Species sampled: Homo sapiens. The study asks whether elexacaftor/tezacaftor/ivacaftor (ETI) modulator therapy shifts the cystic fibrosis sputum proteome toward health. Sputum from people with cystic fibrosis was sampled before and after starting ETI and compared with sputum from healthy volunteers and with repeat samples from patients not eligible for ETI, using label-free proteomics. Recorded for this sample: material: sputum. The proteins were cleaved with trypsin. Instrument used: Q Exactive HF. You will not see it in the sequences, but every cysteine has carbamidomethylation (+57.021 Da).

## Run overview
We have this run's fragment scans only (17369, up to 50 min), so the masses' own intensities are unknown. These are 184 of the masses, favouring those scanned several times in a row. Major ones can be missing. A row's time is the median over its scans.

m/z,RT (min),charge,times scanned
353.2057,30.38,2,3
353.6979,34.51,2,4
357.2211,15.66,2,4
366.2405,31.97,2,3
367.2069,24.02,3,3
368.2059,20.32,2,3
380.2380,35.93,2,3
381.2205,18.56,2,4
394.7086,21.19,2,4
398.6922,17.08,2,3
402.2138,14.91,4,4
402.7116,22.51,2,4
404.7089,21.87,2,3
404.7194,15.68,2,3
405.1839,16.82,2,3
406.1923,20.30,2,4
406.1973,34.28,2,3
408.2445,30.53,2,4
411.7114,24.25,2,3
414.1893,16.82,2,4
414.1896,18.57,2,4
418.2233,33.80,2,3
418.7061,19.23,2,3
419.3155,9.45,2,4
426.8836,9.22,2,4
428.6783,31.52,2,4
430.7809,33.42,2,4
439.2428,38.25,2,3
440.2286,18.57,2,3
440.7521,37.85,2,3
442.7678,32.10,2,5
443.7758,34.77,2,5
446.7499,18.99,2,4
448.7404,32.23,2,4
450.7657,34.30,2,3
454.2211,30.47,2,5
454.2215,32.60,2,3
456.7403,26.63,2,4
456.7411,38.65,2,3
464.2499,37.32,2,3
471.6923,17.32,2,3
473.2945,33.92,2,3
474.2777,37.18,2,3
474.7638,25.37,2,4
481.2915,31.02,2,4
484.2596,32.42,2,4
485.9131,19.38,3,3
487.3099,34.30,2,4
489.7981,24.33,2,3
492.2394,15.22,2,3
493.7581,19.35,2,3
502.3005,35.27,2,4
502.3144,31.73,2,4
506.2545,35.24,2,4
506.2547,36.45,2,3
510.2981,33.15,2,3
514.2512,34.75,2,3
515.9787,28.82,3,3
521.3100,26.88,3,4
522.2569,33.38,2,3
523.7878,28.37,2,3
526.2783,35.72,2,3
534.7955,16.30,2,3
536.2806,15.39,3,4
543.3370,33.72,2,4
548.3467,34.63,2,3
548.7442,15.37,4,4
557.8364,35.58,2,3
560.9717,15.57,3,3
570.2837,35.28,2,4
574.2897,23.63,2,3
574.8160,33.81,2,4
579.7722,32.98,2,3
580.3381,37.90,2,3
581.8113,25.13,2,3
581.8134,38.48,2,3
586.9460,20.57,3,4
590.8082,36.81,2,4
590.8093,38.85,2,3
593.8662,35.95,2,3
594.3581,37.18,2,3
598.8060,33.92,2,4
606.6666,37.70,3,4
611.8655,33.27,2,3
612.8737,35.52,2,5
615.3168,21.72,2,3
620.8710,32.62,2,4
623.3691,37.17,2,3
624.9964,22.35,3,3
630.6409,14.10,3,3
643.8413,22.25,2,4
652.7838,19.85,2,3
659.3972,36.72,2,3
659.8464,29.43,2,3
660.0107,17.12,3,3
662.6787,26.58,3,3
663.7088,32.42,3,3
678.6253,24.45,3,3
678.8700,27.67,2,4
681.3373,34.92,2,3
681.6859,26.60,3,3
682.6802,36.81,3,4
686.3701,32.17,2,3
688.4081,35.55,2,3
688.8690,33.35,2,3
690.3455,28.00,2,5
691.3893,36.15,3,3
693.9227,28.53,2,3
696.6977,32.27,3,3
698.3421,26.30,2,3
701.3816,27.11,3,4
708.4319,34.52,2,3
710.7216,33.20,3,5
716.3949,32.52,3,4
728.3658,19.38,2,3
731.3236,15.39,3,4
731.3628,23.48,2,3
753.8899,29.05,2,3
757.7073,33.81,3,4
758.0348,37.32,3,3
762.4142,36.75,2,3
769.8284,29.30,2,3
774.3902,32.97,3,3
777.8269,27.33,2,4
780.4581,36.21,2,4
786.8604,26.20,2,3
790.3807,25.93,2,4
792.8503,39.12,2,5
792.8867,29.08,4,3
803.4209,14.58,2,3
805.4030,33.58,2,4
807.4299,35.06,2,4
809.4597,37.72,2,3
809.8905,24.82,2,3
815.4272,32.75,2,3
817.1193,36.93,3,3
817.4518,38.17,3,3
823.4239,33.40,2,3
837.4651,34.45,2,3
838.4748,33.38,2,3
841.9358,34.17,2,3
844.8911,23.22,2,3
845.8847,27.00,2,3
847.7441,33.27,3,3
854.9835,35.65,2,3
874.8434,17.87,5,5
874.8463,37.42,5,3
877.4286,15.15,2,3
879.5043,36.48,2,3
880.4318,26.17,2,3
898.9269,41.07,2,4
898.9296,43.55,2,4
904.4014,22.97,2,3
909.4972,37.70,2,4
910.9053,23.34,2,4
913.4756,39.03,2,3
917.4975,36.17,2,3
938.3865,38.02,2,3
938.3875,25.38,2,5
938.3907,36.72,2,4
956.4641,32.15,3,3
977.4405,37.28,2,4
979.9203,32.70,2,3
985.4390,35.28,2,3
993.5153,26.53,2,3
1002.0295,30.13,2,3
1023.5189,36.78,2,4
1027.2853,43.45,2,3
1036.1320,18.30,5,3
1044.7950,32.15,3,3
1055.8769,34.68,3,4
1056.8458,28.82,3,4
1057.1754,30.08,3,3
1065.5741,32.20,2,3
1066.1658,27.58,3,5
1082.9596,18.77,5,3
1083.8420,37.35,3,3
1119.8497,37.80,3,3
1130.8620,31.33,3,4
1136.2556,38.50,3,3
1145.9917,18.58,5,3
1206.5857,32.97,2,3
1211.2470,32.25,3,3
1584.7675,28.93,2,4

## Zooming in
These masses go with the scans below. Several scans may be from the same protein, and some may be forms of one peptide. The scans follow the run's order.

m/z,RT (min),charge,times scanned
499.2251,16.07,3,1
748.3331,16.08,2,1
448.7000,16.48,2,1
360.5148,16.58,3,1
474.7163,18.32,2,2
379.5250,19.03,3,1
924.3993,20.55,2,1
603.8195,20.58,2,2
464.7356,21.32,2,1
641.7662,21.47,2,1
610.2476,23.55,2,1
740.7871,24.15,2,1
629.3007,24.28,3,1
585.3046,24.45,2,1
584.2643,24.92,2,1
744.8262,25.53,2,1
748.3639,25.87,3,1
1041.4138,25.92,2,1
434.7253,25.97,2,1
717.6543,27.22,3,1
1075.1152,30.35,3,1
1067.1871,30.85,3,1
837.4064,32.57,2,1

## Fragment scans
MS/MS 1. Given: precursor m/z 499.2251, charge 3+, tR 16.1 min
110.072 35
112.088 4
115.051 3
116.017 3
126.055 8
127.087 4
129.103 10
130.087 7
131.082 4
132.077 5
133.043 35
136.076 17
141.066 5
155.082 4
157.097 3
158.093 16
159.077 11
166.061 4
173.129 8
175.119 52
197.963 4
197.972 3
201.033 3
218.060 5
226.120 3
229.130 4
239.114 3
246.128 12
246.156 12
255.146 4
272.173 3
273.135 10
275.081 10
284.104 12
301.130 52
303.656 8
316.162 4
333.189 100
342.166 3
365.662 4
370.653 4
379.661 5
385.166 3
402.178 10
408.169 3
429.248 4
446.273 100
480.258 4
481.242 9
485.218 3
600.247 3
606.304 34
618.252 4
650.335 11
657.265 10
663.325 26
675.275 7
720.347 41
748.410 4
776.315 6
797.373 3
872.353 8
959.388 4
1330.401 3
Likeliest peptide: YHTTDGTGGCISAR (near certain)
Protein: Mucin-5AC (MUC5AC, P98088)
Peaks accounted for:
ion	m/z
y1	175.119
y2	246.156
y3	333.189
y4	446.273
y5	606.304
y5(2+)	303.656
y6	663.325
y7	720.347
b2	301.130
b3	402.178
b5	618.252
b6	675.275
b7	776.315
y1-NH3	158.093
y2-NH3	229.130
y3-NH3	316.162
y4-NH3	429.248
b4-H2O	485.218
b5-H2O	600.247
b6-H2O	657.265
b7-H2O(2+)	379.661
b8-H2O(2+)	408.169
b9-H2O	872.353
a2	273.135
internal GG	115.051
internal GT-CO	131.082
internal GT-H2O	141.066
internal GT	159.077
internal GC	218.060
internal HT	239.114
internal GGC	275.081
imm(H)	110.072
imm(R-NH3)	112.088
imm(C(cam))	133.043
imm(Y)	136.076

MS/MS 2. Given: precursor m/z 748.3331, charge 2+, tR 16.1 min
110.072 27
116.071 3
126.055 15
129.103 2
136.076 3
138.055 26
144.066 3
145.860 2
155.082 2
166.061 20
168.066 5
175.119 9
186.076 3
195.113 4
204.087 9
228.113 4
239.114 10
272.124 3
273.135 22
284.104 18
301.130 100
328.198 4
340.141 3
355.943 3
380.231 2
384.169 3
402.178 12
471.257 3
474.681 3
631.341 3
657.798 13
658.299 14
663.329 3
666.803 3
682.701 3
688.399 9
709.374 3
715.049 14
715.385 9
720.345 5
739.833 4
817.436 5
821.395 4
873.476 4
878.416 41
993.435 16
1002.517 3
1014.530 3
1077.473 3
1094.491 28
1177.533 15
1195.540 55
Same neutral mass as scan 1, at another charge and at about the same time. Shared peaks include scan 1's b2, b3, y1, y6 and y7.
Likeliest peptide: YHTTDGTGGCISAR (near certain)
Protein: Mucin-5AC (MUC5AC, P98088)
Peaks accounted for:
ion	m/z
y1	175.119
y6	663.329
y7	720.345
y8	821.395
y9	878.416
y10	993.435
y11	1094.491
y12	1195.540
y13(2+)	666.803
b2	301.130
b3	402.178
y11-NH3	1077.473
y12-H2O	1177.533
y13-H2O(2+)	657.798
b3-H2O	384.169
a2	273.135
internal HT	239.114
imm(H)	110.072
imm(Y)	136.076
y13-H2O(2+)+i	658.299

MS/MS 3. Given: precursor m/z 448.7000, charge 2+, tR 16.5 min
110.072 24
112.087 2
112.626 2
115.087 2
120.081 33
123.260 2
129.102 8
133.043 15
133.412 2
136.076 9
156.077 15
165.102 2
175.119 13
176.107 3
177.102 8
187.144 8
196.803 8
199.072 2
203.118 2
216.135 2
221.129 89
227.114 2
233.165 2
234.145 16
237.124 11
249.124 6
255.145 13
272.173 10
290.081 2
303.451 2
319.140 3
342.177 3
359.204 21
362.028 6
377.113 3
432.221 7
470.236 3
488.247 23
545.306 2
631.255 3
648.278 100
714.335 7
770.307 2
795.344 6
Likeliest peptide: TFCESPR (near certain)
Protein: Mucin-5AC (MUC5AC, P98088)
Peaks accounted for:
ion	m/z
y1	175.119
y2	272.173
y3	359.204
y4	488.247
y5	648.278
y6	795.344
b2	249.124
y2-NH3	255.145
y3-NH3	342.177
y4-H2O	470.236
y5-NH3	631.255
a2	221.129
internal CE	290.081
internal CES	377.113
imm(R-NH3)	112.087
imm(F)	120.081
imm(C(cam))	133.043

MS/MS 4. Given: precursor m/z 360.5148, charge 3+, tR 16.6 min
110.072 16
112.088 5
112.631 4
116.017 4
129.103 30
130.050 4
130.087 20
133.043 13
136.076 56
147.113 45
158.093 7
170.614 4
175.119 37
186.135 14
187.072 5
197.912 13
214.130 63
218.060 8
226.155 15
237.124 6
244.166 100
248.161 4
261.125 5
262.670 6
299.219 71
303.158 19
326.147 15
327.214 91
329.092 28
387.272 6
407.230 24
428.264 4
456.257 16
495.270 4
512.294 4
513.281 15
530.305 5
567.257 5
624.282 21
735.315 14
Likeliest peptide: RGLEGCYPK (near certain)
Protein: Mucin-5AC (MUC5AC, P98088)
Peaks accounted for:
ion	m/z
y1	147.113
y2	244.166
y3	407.230
y4	567.257
y5	624.282
b2	214.130
b3	327.214
b4	456.257
b5	513.281
y1-H2O	129.103
y1-NH3	130.087
y2-H2O	226.155
y6-H2O	735.315
b5-H2O	495.270
a2	186.135
a3	299.219
a4	428.264
internal EG	187.072
internal GC	218.060
internal YP	261.125
imm(R-NH3)	112.088
imm(C(cam))	133.043
imm(Y)	136.076

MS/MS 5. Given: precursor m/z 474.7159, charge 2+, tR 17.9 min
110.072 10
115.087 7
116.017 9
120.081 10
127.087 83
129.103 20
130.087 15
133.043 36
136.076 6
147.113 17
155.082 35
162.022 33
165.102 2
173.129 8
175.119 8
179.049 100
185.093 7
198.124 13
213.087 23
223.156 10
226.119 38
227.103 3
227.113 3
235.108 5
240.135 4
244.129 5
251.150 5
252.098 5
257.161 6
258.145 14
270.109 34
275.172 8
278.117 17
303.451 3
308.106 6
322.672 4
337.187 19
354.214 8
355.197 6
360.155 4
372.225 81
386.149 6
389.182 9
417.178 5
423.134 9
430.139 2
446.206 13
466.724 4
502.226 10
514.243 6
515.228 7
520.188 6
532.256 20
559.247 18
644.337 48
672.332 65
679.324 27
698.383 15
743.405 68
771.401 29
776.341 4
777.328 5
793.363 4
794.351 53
Likeliest peptide: GPDFCPQK (near certain)
Protein: Mucin-5AC (MUC5AC, P98088)
Peaks accounted for:
ion	m/z
y1	147.113
y2	275.172
y3	372.225
y4	532.256
y5	679.324
y6	794.351
y7(2+)	446.206
b2	155.082
b3	270.109
b4	417.178
y1-H2O	129.103
y1-NH3	130.087
y2-H2O	257.161
y2-NH3	258.145
y3-H2O	354.214
y3-NH3	355.197
y4-H2O	514.243
y4-NH3	515.228
y6-H2O	776.341
y6-NH3	777.328
b3-H2O	252.098
a2	127.087
a4	389.182
internal PDF	360.155
internal CPQ	386.149
internal DFC	423.134
internal PDFC	520.188
imm(F)	120.081
imm(C(cam))	133.043

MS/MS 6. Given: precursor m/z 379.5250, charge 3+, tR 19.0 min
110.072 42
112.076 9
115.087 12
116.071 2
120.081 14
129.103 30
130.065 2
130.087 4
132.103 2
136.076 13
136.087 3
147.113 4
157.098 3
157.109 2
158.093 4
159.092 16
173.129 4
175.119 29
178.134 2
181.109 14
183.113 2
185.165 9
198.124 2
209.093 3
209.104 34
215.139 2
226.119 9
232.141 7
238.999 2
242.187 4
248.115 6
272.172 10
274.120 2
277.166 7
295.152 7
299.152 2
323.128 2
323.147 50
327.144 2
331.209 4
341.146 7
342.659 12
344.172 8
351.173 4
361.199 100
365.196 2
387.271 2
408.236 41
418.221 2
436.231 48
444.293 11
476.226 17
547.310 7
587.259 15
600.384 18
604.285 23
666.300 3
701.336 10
Likeliest peptide: HAGGLPQDWR (near certain)
Protein: Mucin-5AC (MUC5AC, P98088)
Peaks accounted for:
ion	m/z
y1	175.119
y2	361.199
y3	476.226
y4	604.285
y5	701.336
y5(2+)	351.173
b2	209.104
b4	323.147
b5	436.231
y1-H2O	157.109
y1-NH3	158.093
y2-NH3	344.172
y4-NH3	587.259
y5-NH3(2+)	342.659
b3-H2O	248.115
b5-H2O	418.221
a2	181.109
a4	295.152
a5	408.236
internal PQ-CO	198.124
internal PQ	226.119
internal PQD	341.146
imm(H)	110.072
imm(W)	159.092

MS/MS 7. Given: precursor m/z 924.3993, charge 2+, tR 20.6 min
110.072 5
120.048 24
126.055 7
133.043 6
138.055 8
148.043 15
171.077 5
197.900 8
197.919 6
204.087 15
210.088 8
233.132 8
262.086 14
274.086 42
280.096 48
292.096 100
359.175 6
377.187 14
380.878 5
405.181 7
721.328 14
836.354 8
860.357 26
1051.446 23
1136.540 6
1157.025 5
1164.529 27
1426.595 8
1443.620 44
Likeliest peptide: GSM[Oxidation]IPNGESVHDSGAICT (toss-up)
Protein: Mucin-5AC (MUC5AC, P98088), if the peptide is right
Peaks accounted for:
ion	m/z
y2	280.096
y8	860.357
y14	1443.620
b3	292.096
b4	405.181
y2-H2O	262.086
y14-NH3	1426.595
b3-H2O	274.086
a4	377.187
imm(H)	110.072
imm(C(cam))	133.043

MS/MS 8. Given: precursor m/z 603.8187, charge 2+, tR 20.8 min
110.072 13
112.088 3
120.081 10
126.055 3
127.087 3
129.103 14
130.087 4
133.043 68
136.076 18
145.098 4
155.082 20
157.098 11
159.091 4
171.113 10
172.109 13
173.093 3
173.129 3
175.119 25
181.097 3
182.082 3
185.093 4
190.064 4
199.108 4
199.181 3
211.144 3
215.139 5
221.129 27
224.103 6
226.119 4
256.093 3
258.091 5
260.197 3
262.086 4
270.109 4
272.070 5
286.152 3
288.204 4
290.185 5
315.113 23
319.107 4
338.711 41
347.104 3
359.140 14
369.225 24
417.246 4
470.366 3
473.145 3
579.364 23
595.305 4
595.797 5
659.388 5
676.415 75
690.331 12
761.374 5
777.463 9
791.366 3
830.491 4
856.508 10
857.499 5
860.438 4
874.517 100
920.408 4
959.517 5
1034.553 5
Likeliest peptide: ATCPTPPLPPR (near certain)
Protein: Mucin-5AC (MUC5AC, P98088)
Peaks accounted for:
ion	m/z
y1	175.119
y3	369.225
y5	579.364
y5(2+)	290.185
y6	676.415
y6(2+)	338.711
y7	777.463
y8	874.517
y9	1034.553
b2	173.093
y6-NH3	659.388
y8-H2O	856.508
b2-H2O	155.082
b3-H2O	315.113
a2	145.098
prec-NH3(2+)	595.305
internal PT-CO	171.113
internal PT-H2O	181.097
internal PT	199.108
internal PL	211.144
internal CP	258.091
internal TC	262.086
internal TCP	359.140
imm(R-NH3)	112.088
imm(C(cam))	133.043

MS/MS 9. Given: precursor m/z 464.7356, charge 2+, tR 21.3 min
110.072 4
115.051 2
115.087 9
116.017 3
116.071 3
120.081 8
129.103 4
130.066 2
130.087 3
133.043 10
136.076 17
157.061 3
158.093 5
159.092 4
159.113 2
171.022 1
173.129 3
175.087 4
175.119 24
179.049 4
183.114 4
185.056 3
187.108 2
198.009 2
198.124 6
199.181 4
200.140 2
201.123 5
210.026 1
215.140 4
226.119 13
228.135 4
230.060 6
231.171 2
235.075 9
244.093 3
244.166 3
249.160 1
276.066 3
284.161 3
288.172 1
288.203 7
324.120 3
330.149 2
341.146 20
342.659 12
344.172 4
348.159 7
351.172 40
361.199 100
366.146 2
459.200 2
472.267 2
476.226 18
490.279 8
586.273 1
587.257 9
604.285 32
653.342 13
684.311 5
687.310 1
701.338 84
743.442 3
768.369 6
Against scan 6, this peptide measures about 208.10 Da lighter. Shared peaks include scan 6's y1, y2, y3, y4, y5 and y5(2+). Moved by the same mass: scan 6's b4 to 115.051 (b2 here), b5 to 228.135 (b3 here).
Likeliest peptide: GGLPQDWR (near certain)
Protein: Mucin-5AC (MUC5AC, P98088)
Peaks accounted for:
ion	m/z
y1	175.119
y2	361.199
y3	476.226
y4	604.285
y5	701.338
y5(2+)	351.172
b2	115.051
b3	228.135
y1-NH3	158.093
y2-NH3	344.172
y3-NH3	459.200
y4-H2O	586.273
y4-NH3	587.257
y5-NH3	684.311
y5-NH3(2+)	342.659
a3	200.140
internal PQ-CO	198.124
internal PQ	226.119
internal QD	244.093
internal PQD	341.146
imm(W)	159.092

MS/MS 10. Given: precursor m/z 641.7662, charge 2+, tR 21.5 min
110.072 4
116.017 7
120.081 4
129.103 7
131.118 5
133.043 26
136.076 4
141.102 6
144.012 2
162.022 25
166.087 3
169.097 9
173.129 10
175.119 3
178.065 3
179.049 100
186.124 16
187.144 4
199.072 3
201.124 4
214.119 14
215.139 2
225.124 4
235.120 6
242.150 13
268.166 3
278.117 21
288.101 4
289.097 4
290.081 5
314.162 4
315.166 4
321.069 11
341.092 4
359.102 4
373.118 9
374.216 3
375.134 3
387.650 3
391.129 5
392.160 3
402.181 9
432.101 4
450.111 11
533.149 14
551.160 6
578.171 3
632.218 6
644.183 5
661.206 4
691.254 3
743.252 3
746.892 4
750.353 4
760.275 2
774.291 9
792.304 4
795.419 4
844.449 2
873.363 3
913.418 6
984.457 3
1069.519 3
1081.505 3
Likeliest peptide: IQCCETVNVC (near certain)
Protein: Mucin-5AC (MUC5AC, P98088)
Peaks accounted for:
ion	m/z
y1	179.049
y2	278.117
y3	392.160
b2	242.150
b3	402.181
b5	691.254
b6	792.304
y3-NH3	375.134
b2-NH3	225.124
b6-H2O	774.291
b7-H2O	873.363
internal TVN	315.166
internal CET-H2O	373.118
internal CET	391.129
internal CCE-H2O	432.101
internal CCE	450.111
internal CCET	551.160
internal QCCE	578.171
imm(C(cam))	133.043

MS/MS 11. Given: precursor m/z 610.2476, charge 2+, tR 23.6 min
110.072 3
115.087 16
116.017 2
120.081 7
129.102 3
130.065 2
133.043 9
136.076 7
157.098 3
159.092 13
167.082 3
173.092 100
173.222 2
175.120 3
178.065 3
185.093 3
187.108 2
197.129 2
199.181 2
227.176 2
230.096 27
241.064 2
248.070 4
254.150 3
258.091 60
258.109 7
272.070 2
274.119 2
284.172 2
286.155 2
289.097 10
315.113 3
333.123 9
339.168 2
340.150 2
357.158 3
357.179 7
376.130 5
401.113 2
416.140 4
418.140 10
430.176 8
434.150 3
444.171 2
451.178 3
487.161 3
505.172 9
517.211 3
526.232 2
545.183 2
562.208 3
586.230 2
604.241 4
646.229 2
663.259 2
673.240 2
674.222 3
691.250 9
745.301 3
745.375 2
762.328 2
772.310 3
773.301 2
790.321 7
Likeliest peptide: WSCQEVPCPG (near certain)
Protein: Mucin-5AC (MUC5AC, P98088)
Peaks accounted for:
ion	m/z
y2	173.092
y3	333.123
y4	430.176
b2	274.119
b3	434.150
b4	562.208
b5	691.250
b6	790.321
y3-H2O	315.113
b3-H2O	416.140
b4-NH3	545.183
b5-H2O	673.240
b5-NH3	674.222
b6-H2O	772.310
b6-NH3	773.301
a5	663.259
a6	762.328
internal QEV-H2O	339.168
internal VPC	357.158
internal QEV	357.179
internal SCQ	376.130
internal CQE	418.140
internal SCQE	505.172
internal CQEV	517.211
imm(C(cam))	133.043
imm(W)	159.092

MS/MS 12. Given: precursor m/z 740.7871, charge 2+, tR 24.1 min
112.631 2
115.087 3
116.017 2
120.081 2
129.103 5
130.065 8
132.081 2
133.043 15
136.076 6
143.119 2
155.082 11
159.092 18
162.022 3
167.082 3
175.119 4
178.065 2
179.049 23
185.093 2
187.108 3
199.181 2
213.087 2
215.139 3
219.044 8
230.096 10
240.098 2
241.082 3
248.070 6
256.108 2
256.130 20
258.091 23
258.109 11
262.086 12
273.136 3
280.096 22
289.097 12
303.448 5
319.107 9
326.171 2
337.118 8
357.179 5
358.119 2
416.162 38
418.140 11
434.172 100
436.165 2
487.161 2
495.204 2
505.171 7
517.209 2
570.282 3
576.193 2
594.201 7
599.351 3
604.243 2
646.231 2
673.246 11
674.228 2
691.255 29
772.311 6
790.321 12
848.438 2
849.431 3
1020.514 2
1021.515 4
Relative to scan 11, the neutral mass is about 261.08 Da heavier. Recurring here: scan 11's b5 and b6. Moved by the same mass: scan 11's y2 to 434.172 (y4 here), y3 to 594.201 (y5 here).
Likeliest peptide: WSCQEVPCPGTC (near certain)
Protein: Mucin-5AC (MUC5AC, P98088)
Peaks accounted for:
ion	m/z
y1	179.049
y2	280.096
y3	337.118
y4	434.172
y5	594.201
b5	691.255
b6	790.321
y2-H2O	262.086
y3-H2O	319.107
y4-H2O	416.162
y5-H2O	576.193
b2-H2O	256.108
b5-H2O	673.246
b5-NH3	674.228
b6-H2O	772.311
internal PG	155.082
internal PC-CO	230.096
internal QE-H2O	240.098
internal SC	248.070
internal PGT	256.130
internal PC	258.091
internal QE	258.109
internal CQ	289.097
internal EVP	326.171
internal QEV	357.179
internal CQE	418.140
internal SCQE	505.171
internal CQEV	517.209
imm(C(cam))	133.043
imm(W)	159.092

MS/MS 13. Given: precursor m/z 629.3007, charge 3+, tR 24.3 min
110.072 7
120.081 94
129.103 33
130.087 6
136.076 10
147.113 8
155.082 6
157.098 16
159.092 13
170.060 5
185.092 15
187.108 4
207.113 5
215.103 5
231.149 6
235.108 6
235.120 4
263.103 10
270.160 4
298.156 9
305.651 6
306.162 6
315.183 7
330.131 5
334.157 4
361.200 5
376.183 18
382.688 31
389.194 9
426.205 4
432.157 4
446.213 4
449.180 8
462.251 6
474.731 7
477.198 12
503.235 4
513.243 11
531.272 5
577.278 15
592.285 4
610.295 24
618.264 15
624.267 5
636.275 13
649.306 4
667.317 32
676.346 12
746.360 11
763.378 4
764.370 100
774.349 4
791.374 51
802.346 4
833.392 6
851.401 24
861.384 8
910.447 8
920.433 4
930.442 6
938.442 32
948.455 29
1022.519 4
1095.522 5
Likeliest peptide: KWFDVDFPSPGPHGGDK (near certain)
Protein: Mucin-5AC (MUC5AC, P98088)
Peaks accounted for:
ion	m/z
y1	147.113
y4	376.183
y5	513.243
y6	610.295
y6(2+)	305.651
y7	667.317
y8	764.370
y8(2+)	382.688
y9	851.401
y9(2+)	426.205
y10	948.455
y10(2+)	474.731
y11	1095.522
b2	315.183
b3	462.251
b4	577.278
b5	676.346
b6	791.374
b7	938.442
y1-H2O	129.103
y1-NH3	130.087
y6-H2O	592.285
y7-H2O	649.306
y8-H2O	746.360
y9-H2O	833.392
y10-H2O	930.442
b2-NH3	298.156
b6-NH3	774.349
b7-H2O	920.433
b16-H2O(2+)	861.384
a6	763.378
a7	910.447
internal PG	155.082
internal PS-CO	157.098
internal PS	185.092
internal DV-CO	187.108
internal DV	215.103
internal FD-CO	235.108
internal PH	235.120
internal FD	263.103
internal WF-CO	306.162
internal DVD	330.131
internal WF	334.157
internal PGPH	389.194
internal PGPHG	446.213
internal WFD	449.180
internal FDVD	477.198
internal PGPHGG	503.235
imm(H)	110.072
imm(F)	120.081
imm(W)	159.092

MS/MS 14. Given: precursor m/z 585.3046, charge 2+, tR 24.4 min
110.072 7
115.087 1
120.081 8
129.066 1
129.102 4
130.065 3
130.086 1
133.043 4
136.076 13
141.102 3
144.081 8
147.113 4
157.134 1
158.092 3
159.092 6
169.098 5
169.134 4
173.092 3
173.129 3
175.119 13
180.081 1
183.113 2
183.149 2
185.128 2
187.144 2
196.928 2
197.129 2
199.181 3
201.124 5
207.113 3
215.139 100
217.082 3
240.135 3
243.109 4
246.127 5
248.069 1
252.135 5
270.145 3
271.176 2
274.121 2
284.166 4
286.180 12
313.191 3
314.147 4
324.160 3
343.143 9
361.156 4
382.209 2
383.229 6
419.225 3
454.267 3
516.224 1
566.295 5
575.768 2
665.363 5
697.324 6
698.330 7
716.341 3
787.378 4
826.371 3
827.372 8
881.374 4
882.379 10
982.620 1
Likeliest peptide: LSCIGGQAPAPV (near certain)
Protein: Mucin-5AC (MUC5AC, P98088)
Peaks accounted for:
ion	m/z
y2	215.139
y3	286.180
y4	383.229
y5	454.267
b2	201.124
b3	361.156
b7	716.341
b8	787.378
y2-H2O	197.129
b2-H2O	183.113
b3-H2O	343.143
b7-H2O	698.330
a2	173.129
internal AP-CO	141.102
internal AP	169.098
internal APA	240.135
internal GGQ	243.109
internal CI-CO	246.127
internal SC	248.069
internal CI	274.121
internal GGQA	314.147
imm(C(cam))	133.043

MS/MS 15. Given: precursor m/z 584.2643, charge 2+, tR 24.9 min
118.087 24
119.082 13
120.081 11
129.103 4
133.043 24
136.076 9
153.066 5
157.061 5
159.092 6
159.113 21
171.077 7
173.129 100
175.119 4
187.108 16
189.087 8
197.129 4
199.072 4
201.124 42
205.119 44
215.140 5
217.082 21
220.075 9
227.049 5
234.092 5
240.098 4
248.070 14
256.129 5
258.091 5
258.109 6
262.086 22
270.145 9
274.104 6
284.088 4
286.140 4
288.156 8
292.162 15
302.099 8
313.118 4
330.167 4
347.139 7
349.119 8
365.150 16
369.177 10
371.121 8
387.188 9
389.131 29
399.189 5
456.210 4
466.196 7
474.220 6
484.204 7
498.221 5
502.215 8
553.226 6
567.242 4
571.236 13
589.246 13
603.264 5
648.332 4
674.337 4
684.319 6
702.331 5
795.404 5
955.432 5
Likeliest peptide: SLSEGDITCSV (near certain)
Protein: Mucin-5AC (MUC5AC, P98088)
Peaks accounted for:
ion	m/z
y1	118.087
y2	205.119
y3	365.150
y4	466.196
b2	201.124
b3	288.156
b5	474.220
b6	589.246
b7	702.331
y2-H2O	187.108
y3-H2O	347.139
b3-H2O	270.145
b4-H2O	399.189
b5-H2O	456.210
b6-H2O	571.236
b7-H2O	684.319
a2	173.129
a7	674.337
internal SE-CO	189.087
internal IT-H2O	197.129
internal SE-H2O	199.072
internal IT	215.140
internal SE	217.082
internal CS-CO	220.075
internal TC-CO	234.092
internal CS	248.070
internal TC	262.086
internal SEG	274.104
internal EGD-H2O	284.088
internal GDI	286.140
internal EGD	302.099
internal LSE	330.167
internal TCS	349.119
internal LSEG	387.188
internal SEGD	389.131
imm(C(cam))	133.043

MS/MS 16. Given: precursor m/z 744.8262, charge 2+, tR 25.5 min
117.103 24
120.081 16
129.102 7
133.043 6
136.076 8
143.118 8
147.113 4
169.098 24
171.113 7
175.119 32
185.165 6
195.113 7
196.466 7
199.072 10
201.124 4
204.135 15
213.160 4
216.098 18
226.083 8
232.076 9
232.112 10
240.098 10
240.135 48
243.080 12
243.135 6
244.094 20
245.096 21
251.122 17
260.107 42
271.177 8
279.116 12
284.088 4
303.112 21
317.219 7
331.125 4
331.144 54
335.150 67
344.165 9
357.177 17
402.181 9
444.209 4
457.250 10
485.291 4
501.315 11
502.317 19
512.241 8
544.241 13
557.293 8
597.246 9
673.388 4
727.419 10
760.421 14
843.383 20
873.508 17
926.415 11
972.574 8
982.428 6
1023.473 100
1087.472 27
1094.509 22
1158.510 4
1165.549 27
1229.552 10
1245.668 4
Likeliest peptide: VCAAPM[Oxidation]VFFDCR (near certain)
Protein: Mucin-5AC (MUC5AC, P98088)
Peaks accounted for:
ion	m/z
y1	175.119
y2	335.150
y4	597.246
y6	843.383
y8	1087.472
y8(2+)	544.241
y9	1158.510
y10	1229.552
b2	260.107
b3	331.144
b4	402.181
y7-CH4SO	926.415
y8-CH4SO	1023.473
y8-CH4SO(2+)	512.241
y9-CH4SO	1094.509
y10-CH4SO	1165.549
a2	232.112
internal AAP	240.135
internal CAA	303.112
internal PM[Oxidation]V	344.165
imm(F)	120.081
imm(C(cam))	133.043

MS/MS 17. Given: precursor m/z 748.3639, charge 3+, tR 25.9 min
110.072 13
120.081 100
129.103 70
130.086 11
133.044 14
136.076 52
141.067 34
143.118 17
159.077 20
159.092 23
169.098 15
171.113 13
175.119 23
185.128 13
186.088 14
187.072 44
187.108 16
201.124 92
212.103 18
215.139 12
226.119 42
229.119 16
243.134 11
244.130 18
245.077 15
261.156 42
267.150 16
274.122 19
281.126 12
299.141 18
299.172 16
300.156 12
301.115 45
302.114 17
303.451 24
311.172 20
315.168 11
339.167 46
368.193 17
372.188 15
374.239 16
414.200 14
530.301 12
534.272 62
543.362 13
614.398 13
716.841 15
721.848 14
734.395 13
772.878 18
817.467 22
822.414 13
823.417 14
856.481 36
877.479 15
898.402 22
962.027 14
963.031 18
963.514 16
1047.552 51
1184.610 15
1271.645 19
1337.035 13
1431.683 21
Likeliest peptide: ADLGQDVICSHTEGLICLNK (near certain)
Protein: Mucin-5AC (MUC5AC, P98088)
Peaks accounted for:
ion	m/z
y2	261.156
y3	374.239
y4	534.272
y7	817.467
y9	1047.552
y10	1184.610
y11	1271.645
y12	1431.683
y13(2+)	772.878
y14(2+)	822.414
b2	187.072
b3	300.156
y1-H2O	129.103
y1-NH3	130.086
y2-NH3	244.130
b4-H2O	339.167
a2	159.077
internal LGQ	299.172
internal GQD	301.115
internal DLGQ	414.200
imm(H)	110.072
imm(C(cam))	133.044

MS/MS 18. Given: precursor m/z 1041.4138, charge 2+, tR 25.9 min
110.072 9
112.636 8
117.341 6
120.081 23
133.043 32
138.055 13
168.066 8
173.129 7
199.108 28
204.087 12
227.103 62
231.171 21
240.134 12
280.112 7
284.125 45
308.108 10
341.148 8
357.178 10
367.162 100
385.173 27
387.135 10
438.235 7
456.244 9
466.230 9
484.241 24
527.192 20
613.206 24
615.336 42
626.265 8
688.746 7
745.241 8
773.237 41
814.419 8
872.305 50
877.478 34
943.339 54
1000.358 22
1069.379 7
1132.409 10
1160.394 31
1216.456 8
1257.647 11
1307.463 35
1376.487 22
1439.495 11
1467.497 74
Likeliest peptide: ACEDHCVAGCFCPEGTVL (near certain)
Protein: Mucin-5AC (MUC5AC, P98088)
Peaks accounted for:
ion	m/z
y2	231.171
y6	615.336
b5	613.206
b6	773.237
b7	872.305
b8	943.339
b9	1000.358
b10	1160.394
b11	1307.463
b12	1467.497
a6	745.241
a12	1439.495
internal PE-CO	199.108
internal PE	227.103
internal CF-CO	280.112
internal PEG	284.125
internal CF	308.108
internal PEGT	385.173
internal CPE	387.135
internal PEGTV	484.241
imm(H)	110.072
imm(F)	120.081
imm(C(cam))	133.043

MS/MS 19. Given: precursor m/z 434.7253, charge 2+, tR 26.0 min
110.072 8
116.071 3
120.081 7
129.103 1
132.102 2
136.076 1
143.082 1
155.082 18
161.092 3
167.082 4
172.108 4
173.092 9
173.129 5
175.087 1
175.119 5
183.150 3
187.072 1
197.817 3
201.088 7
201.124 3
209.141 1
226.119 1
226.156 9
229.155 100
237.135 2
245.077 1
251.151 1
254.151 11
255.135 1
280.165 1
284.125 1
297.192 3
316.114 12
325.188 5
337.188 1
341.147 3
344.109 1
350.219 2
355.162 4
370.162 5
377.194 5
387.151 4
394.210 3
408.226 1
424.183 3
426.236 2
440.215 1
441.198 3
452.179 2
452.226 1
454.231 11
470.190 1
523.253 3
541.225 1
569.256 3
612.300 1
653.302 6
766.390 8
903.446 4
Likeliest peptide: AEDAPGVPL (near certain)
Protein: Mucin-5AC (MUC5AC, P98088)
Peaks accounted for:
ion	m/z
y1	132.102
y2	229.155
b2	201.088
b3	316.114
b4	387.151
b6	541.225
a2	173.092
internal PG	155.082
internal DA	187.072
internal APG	226.119
internal ED	245.077
internal PGV	254.151
internal DAP	284.125
internal APGV	325.188
internal DAPG	341.147

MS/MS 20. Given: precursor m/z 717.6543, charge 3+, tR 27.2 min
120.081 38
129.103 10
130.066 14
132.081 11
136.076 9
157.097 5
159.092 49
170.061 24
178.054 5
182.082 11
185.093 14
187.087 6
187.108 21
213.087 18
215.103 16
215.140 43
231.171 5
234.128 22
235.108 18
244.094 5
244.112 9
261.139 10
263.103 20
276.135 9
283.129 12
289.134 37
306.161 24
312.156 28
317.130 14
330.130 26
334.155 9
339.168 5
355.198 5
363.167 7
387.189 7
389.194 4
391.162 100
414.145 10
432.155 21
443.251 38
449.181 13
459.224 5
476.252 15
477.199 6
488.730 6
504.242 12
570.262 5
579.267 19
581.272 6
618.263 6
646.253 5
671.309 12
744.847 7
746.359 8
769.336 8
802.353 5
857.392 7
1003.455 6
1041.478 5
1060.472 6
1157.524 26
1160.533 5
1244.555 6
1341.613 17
Likeliest peptide: WFDVDFPSPGPHGGDKETY (near certain)
Protein: Mucin-5AC (MUC5AC, P98088)
Peaks accounted for:
ion	m/z
y1	182.082
y2	283.129
y7	769.336
y9	1003.455
y10	1060.472
y11	1157.524
y11(2+)	579.267
y12	1244.555
y13	1341.613
y13(2+)	671.309
y14(2+)	744.847
y15(2+)	802.353
b2	334.155
b3	449.181
y11-H2O(2+)	570.262
a2	306.161
internal DVD	330.130
internal PSPG	339.168
internal PGPH	389.194
internal VDFP	459.224
internal FDVD	477.199
imm(F)	120.081
imm(Y)	136.076
imm(W)	159.092

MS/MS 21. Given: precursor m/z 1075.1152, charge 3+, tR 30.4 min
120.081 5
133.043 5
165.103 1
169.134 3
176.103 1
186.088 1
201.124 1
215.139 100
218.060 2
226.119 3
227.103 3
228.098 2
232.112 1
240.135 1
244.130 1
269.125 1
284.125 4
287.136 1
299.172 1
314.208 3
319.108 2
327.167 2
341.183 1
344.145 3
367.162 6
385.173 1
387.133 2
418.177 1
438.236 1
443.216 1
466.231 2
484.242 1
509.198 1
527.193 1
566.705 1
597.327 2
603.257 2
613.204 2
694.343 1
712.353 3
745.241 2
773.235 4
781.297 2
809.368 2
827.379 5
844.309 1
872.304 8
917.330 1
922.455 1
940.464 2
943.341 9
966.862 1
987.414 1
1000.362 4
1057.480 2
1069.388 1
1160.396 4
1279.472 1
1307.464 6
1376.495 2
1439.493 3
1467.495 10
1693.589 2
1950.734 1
Against scan 18, this peptide measures about 1141.51 Da heavier. The peaks in common include that scan's b5, b6, b7, b8, b9, b10, b11 and b12.
Likeliest peptide: ACEDHCVAGCFCPEGTVLDDIGQTGCVPV (very likely)
Protein: Mucin-5AC (MUC5AC, P98088)
Peaks accounted for:
ion	m/z
y2	215.139
y3	314.208
b5	613.204
b6	773.235
b7	872.304
b8	943.341
b9	1000.362
b10	1160.396
b11	1307.464
b12	1467.495
b14	1693.589
b17	1950.734
b16-H2O(2+)	917.330
b17-H2O(2+)	966.862
a6	745.241
a7	844.309
a11	1279.472
a12	1439.493
internal GQ	186.088
internal TV	201.124
internal GC	218.060
internal PE	227.103
internal GQT-H2O	269.125
internal PEG	284.125
internal GQT	287.136
internal IGQ	299.172
internal TGC	319.108
internal LDD	344.145
internal PEGT	385.173
internal CPE	387.133
internal TGCV	418.177
internal VLDD	443.216
internal PEGTV	484.242
internal PEGTVL	597.327
imm(F)	120.081
imm(C(cam))	133.043

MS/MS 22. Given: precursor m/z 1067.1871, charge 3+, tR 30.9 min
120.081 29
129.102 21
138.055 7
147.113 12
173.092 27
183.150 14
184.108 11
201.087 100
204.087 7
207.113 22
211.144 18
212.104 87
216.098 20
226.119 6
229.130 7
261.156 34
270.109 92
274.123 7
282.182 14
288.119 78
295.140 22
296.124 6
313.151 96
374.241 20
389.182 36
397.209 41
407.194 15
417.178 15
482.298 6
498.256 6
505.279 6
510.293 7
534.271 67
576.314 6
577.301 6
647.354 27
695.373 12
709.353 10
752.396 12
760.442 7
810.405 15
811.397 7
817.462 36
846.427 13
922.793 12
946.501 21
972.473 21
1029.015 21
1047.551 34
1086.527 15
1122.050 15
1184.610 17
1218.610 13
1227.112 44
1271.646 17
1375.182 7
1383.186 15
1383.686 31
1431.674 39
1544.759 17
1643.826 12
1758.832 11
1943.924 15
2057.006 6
Compared with scan 17, the neutral mass is about 956.47 Da heavier. Recurring here: scan 17's y2, y3, y4, y7, y9, y10, y11 and y12.
Likeliest peptide: AESFPNTPLADLGQDVICSHTEGLICLNK (near certain)
Protein: Mucin-5AC (MUC5AC, P98088)
Peaks accounted for:
ion	m/z
y1	147.113
y2	261.156
y3	374.241
y4	534.271
y5	647.354
y6	760.442
y7	817.462
y8	946.501
y9	1047.551
y10	1184.610
y11	1271.646
y12	1431.674
y13	1544.759
y14	1643.826
y17	1943.924
y17(2+)	972.473
y18	2057.006
y18(2+)	1029.015
y19(2+)	1086.527
y20(2+)	1122.050
y22(2+)	1227.112
y25(2+)	1383.186
b2	201.087
b3	288.119
y1-H2O	129.102
y22-NH3(2+)	1218.610
b3-H2O	270.109
b4-H2O	417.178
a2	173.092
internal PL-CO	183.150
internal PN-CO	184.108
internal PL	211.144
internal PN	212.104
internal NT	216.098
internal IC	274.123
internal PLA	282.182
internal PNT-H2O	295.140
internal PNT	313.151
internal PLAD	397.209
internal PLADL	510.293
imm(F)	120.081
y25(2+)+i	1383.686

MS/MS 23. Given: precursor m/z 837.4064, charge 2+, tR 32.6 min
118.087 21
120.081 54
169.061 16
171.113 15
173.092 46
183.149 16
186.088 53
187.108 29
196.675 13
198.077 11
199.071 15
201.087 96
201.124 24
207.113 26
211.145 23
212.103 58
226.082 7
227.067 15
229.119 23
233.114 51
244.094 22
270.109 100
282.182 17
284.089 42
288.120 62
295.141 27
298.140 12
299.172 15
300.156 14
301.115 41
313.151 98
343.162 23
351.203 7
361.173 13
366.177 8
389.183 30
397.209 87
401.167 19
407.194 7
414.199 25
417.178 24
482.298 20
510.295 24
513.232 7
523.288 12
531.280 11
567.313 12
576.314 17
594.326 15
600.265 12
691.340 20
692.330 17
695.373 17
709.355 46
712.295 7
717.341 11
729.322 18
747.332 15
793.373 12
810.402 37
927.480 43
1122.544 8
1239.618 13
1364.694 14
Against scan 22, this peptide measures about 1525.74 Da lighter. Recurring here: scan 22's b2 and b3. Moved by the same mass: that scan's y14 to 118.087 (y1 here).
Likeliest peptide: AESFPNTPLADLGQDV (near certain)
Protein: Mucin-5AC (MUC5AC, P98088)
Peaks accounted for:
ion	m/z
y1	118.087
y2	233.114
y3	361.173
y5	531.280
y7	717.341
y9	927.480
y12	1239.618
b2	201.087
b3	288.120
b7	747.332
y3-H2O	343.162
y4-NH3	401.167
b3-H2O	270.109
b4-H2O	417.178
b7-H2O	729.322
a2	173.092
internal PLA	282.182
internal PNT-H2O	295.141
internal LGQ	299.172
internal LAD	300.156
internal GQD	301.115
internal PNT	313.151
internal PLAD	397.209
internal DLGQ	414.199
internal PLADL	510.295
internal PNTPL	523.288
internal PLADLG	567.313
internal PNTPLA	594.326
imm(F)	120.081

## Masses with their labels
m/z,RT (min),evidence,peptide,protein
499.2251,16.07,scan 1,YHTTDGTGGCISAR,MUC5AC
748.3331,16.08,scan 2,YHTTDGTGGCISAR,MUC5AC
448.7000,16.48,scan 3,TFCESPR,MUC5AC
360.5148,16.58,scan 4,RGLEGCYPK,MUC5AC
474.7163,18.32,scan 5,GPDFCPQK,MUC5AC
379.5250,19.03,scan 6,HAGGLPQDWR,MUC5AC
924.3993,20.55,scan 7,GSM[Oxidation]IPNGESVHDSGAICT (uncertain),"MUC5AC, if the peptide is right"
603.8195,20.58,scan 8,ATCPTPPLPPR,MUC5AC
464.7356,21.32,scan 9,GGLPQDWR,MUC5AC
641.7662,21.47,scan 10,IQCCETVNVC,MUC5AC
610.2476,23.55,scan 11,WSCQEVPCPG,MUC5AC
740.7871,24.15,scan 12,WSCQEVPCPGTC,MUC5AC
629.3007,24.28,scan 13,KWFDVDFPSPGPHGGDK,MUC5AC
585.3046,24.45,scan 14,LSCIGGQAPAPV,MUC5AC
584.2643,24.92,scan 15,SLSEGDITCSV,MUC5AC
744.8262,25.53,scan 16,VCAAPM[Oxidation]VFFDCR,MUC5AC
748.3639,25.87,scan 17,ADLGQDVICSHTEGLICLNK,MUC5AC
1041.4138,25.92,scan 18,ACEDHCVAGCFCPEGTVL,MUC5AC
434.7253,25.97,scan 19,AEDAPGVPL,MUC5AC
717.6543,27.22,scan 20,WFDVDFPSPGPHGGDKETY,MUC5AC
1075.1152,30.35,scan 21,ACEDHCVAGCFCPEGTVLDDIGQTGCVPV,MUC5AC
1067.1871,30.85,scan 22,AESFPNTPLADLGQDVICSHTEGLICLNK,MUC5AC
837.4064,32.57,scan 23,AESFPNTPLADLGQDV,MUC5AC

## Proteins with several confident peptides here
- Scans 1, 2, 3, 4, 5, 6, 8, 9, 10, 11, 12, 13, 14, 15, 16, 17, 18, 19, 20, 21, 22 and 23: 21 peptides of Mucin-5AC (MUC5AC, P98088). These scans cover residues 320-337, 363-391, 423-434, 723-733, 790-812, 1201-1209, 1226-1236, 1291-1304, 1431-1439, 1614-1620, 1626-1654, 1668-1677 and 1751-1770 of its 5654 residues. Scan 7 may belong here too.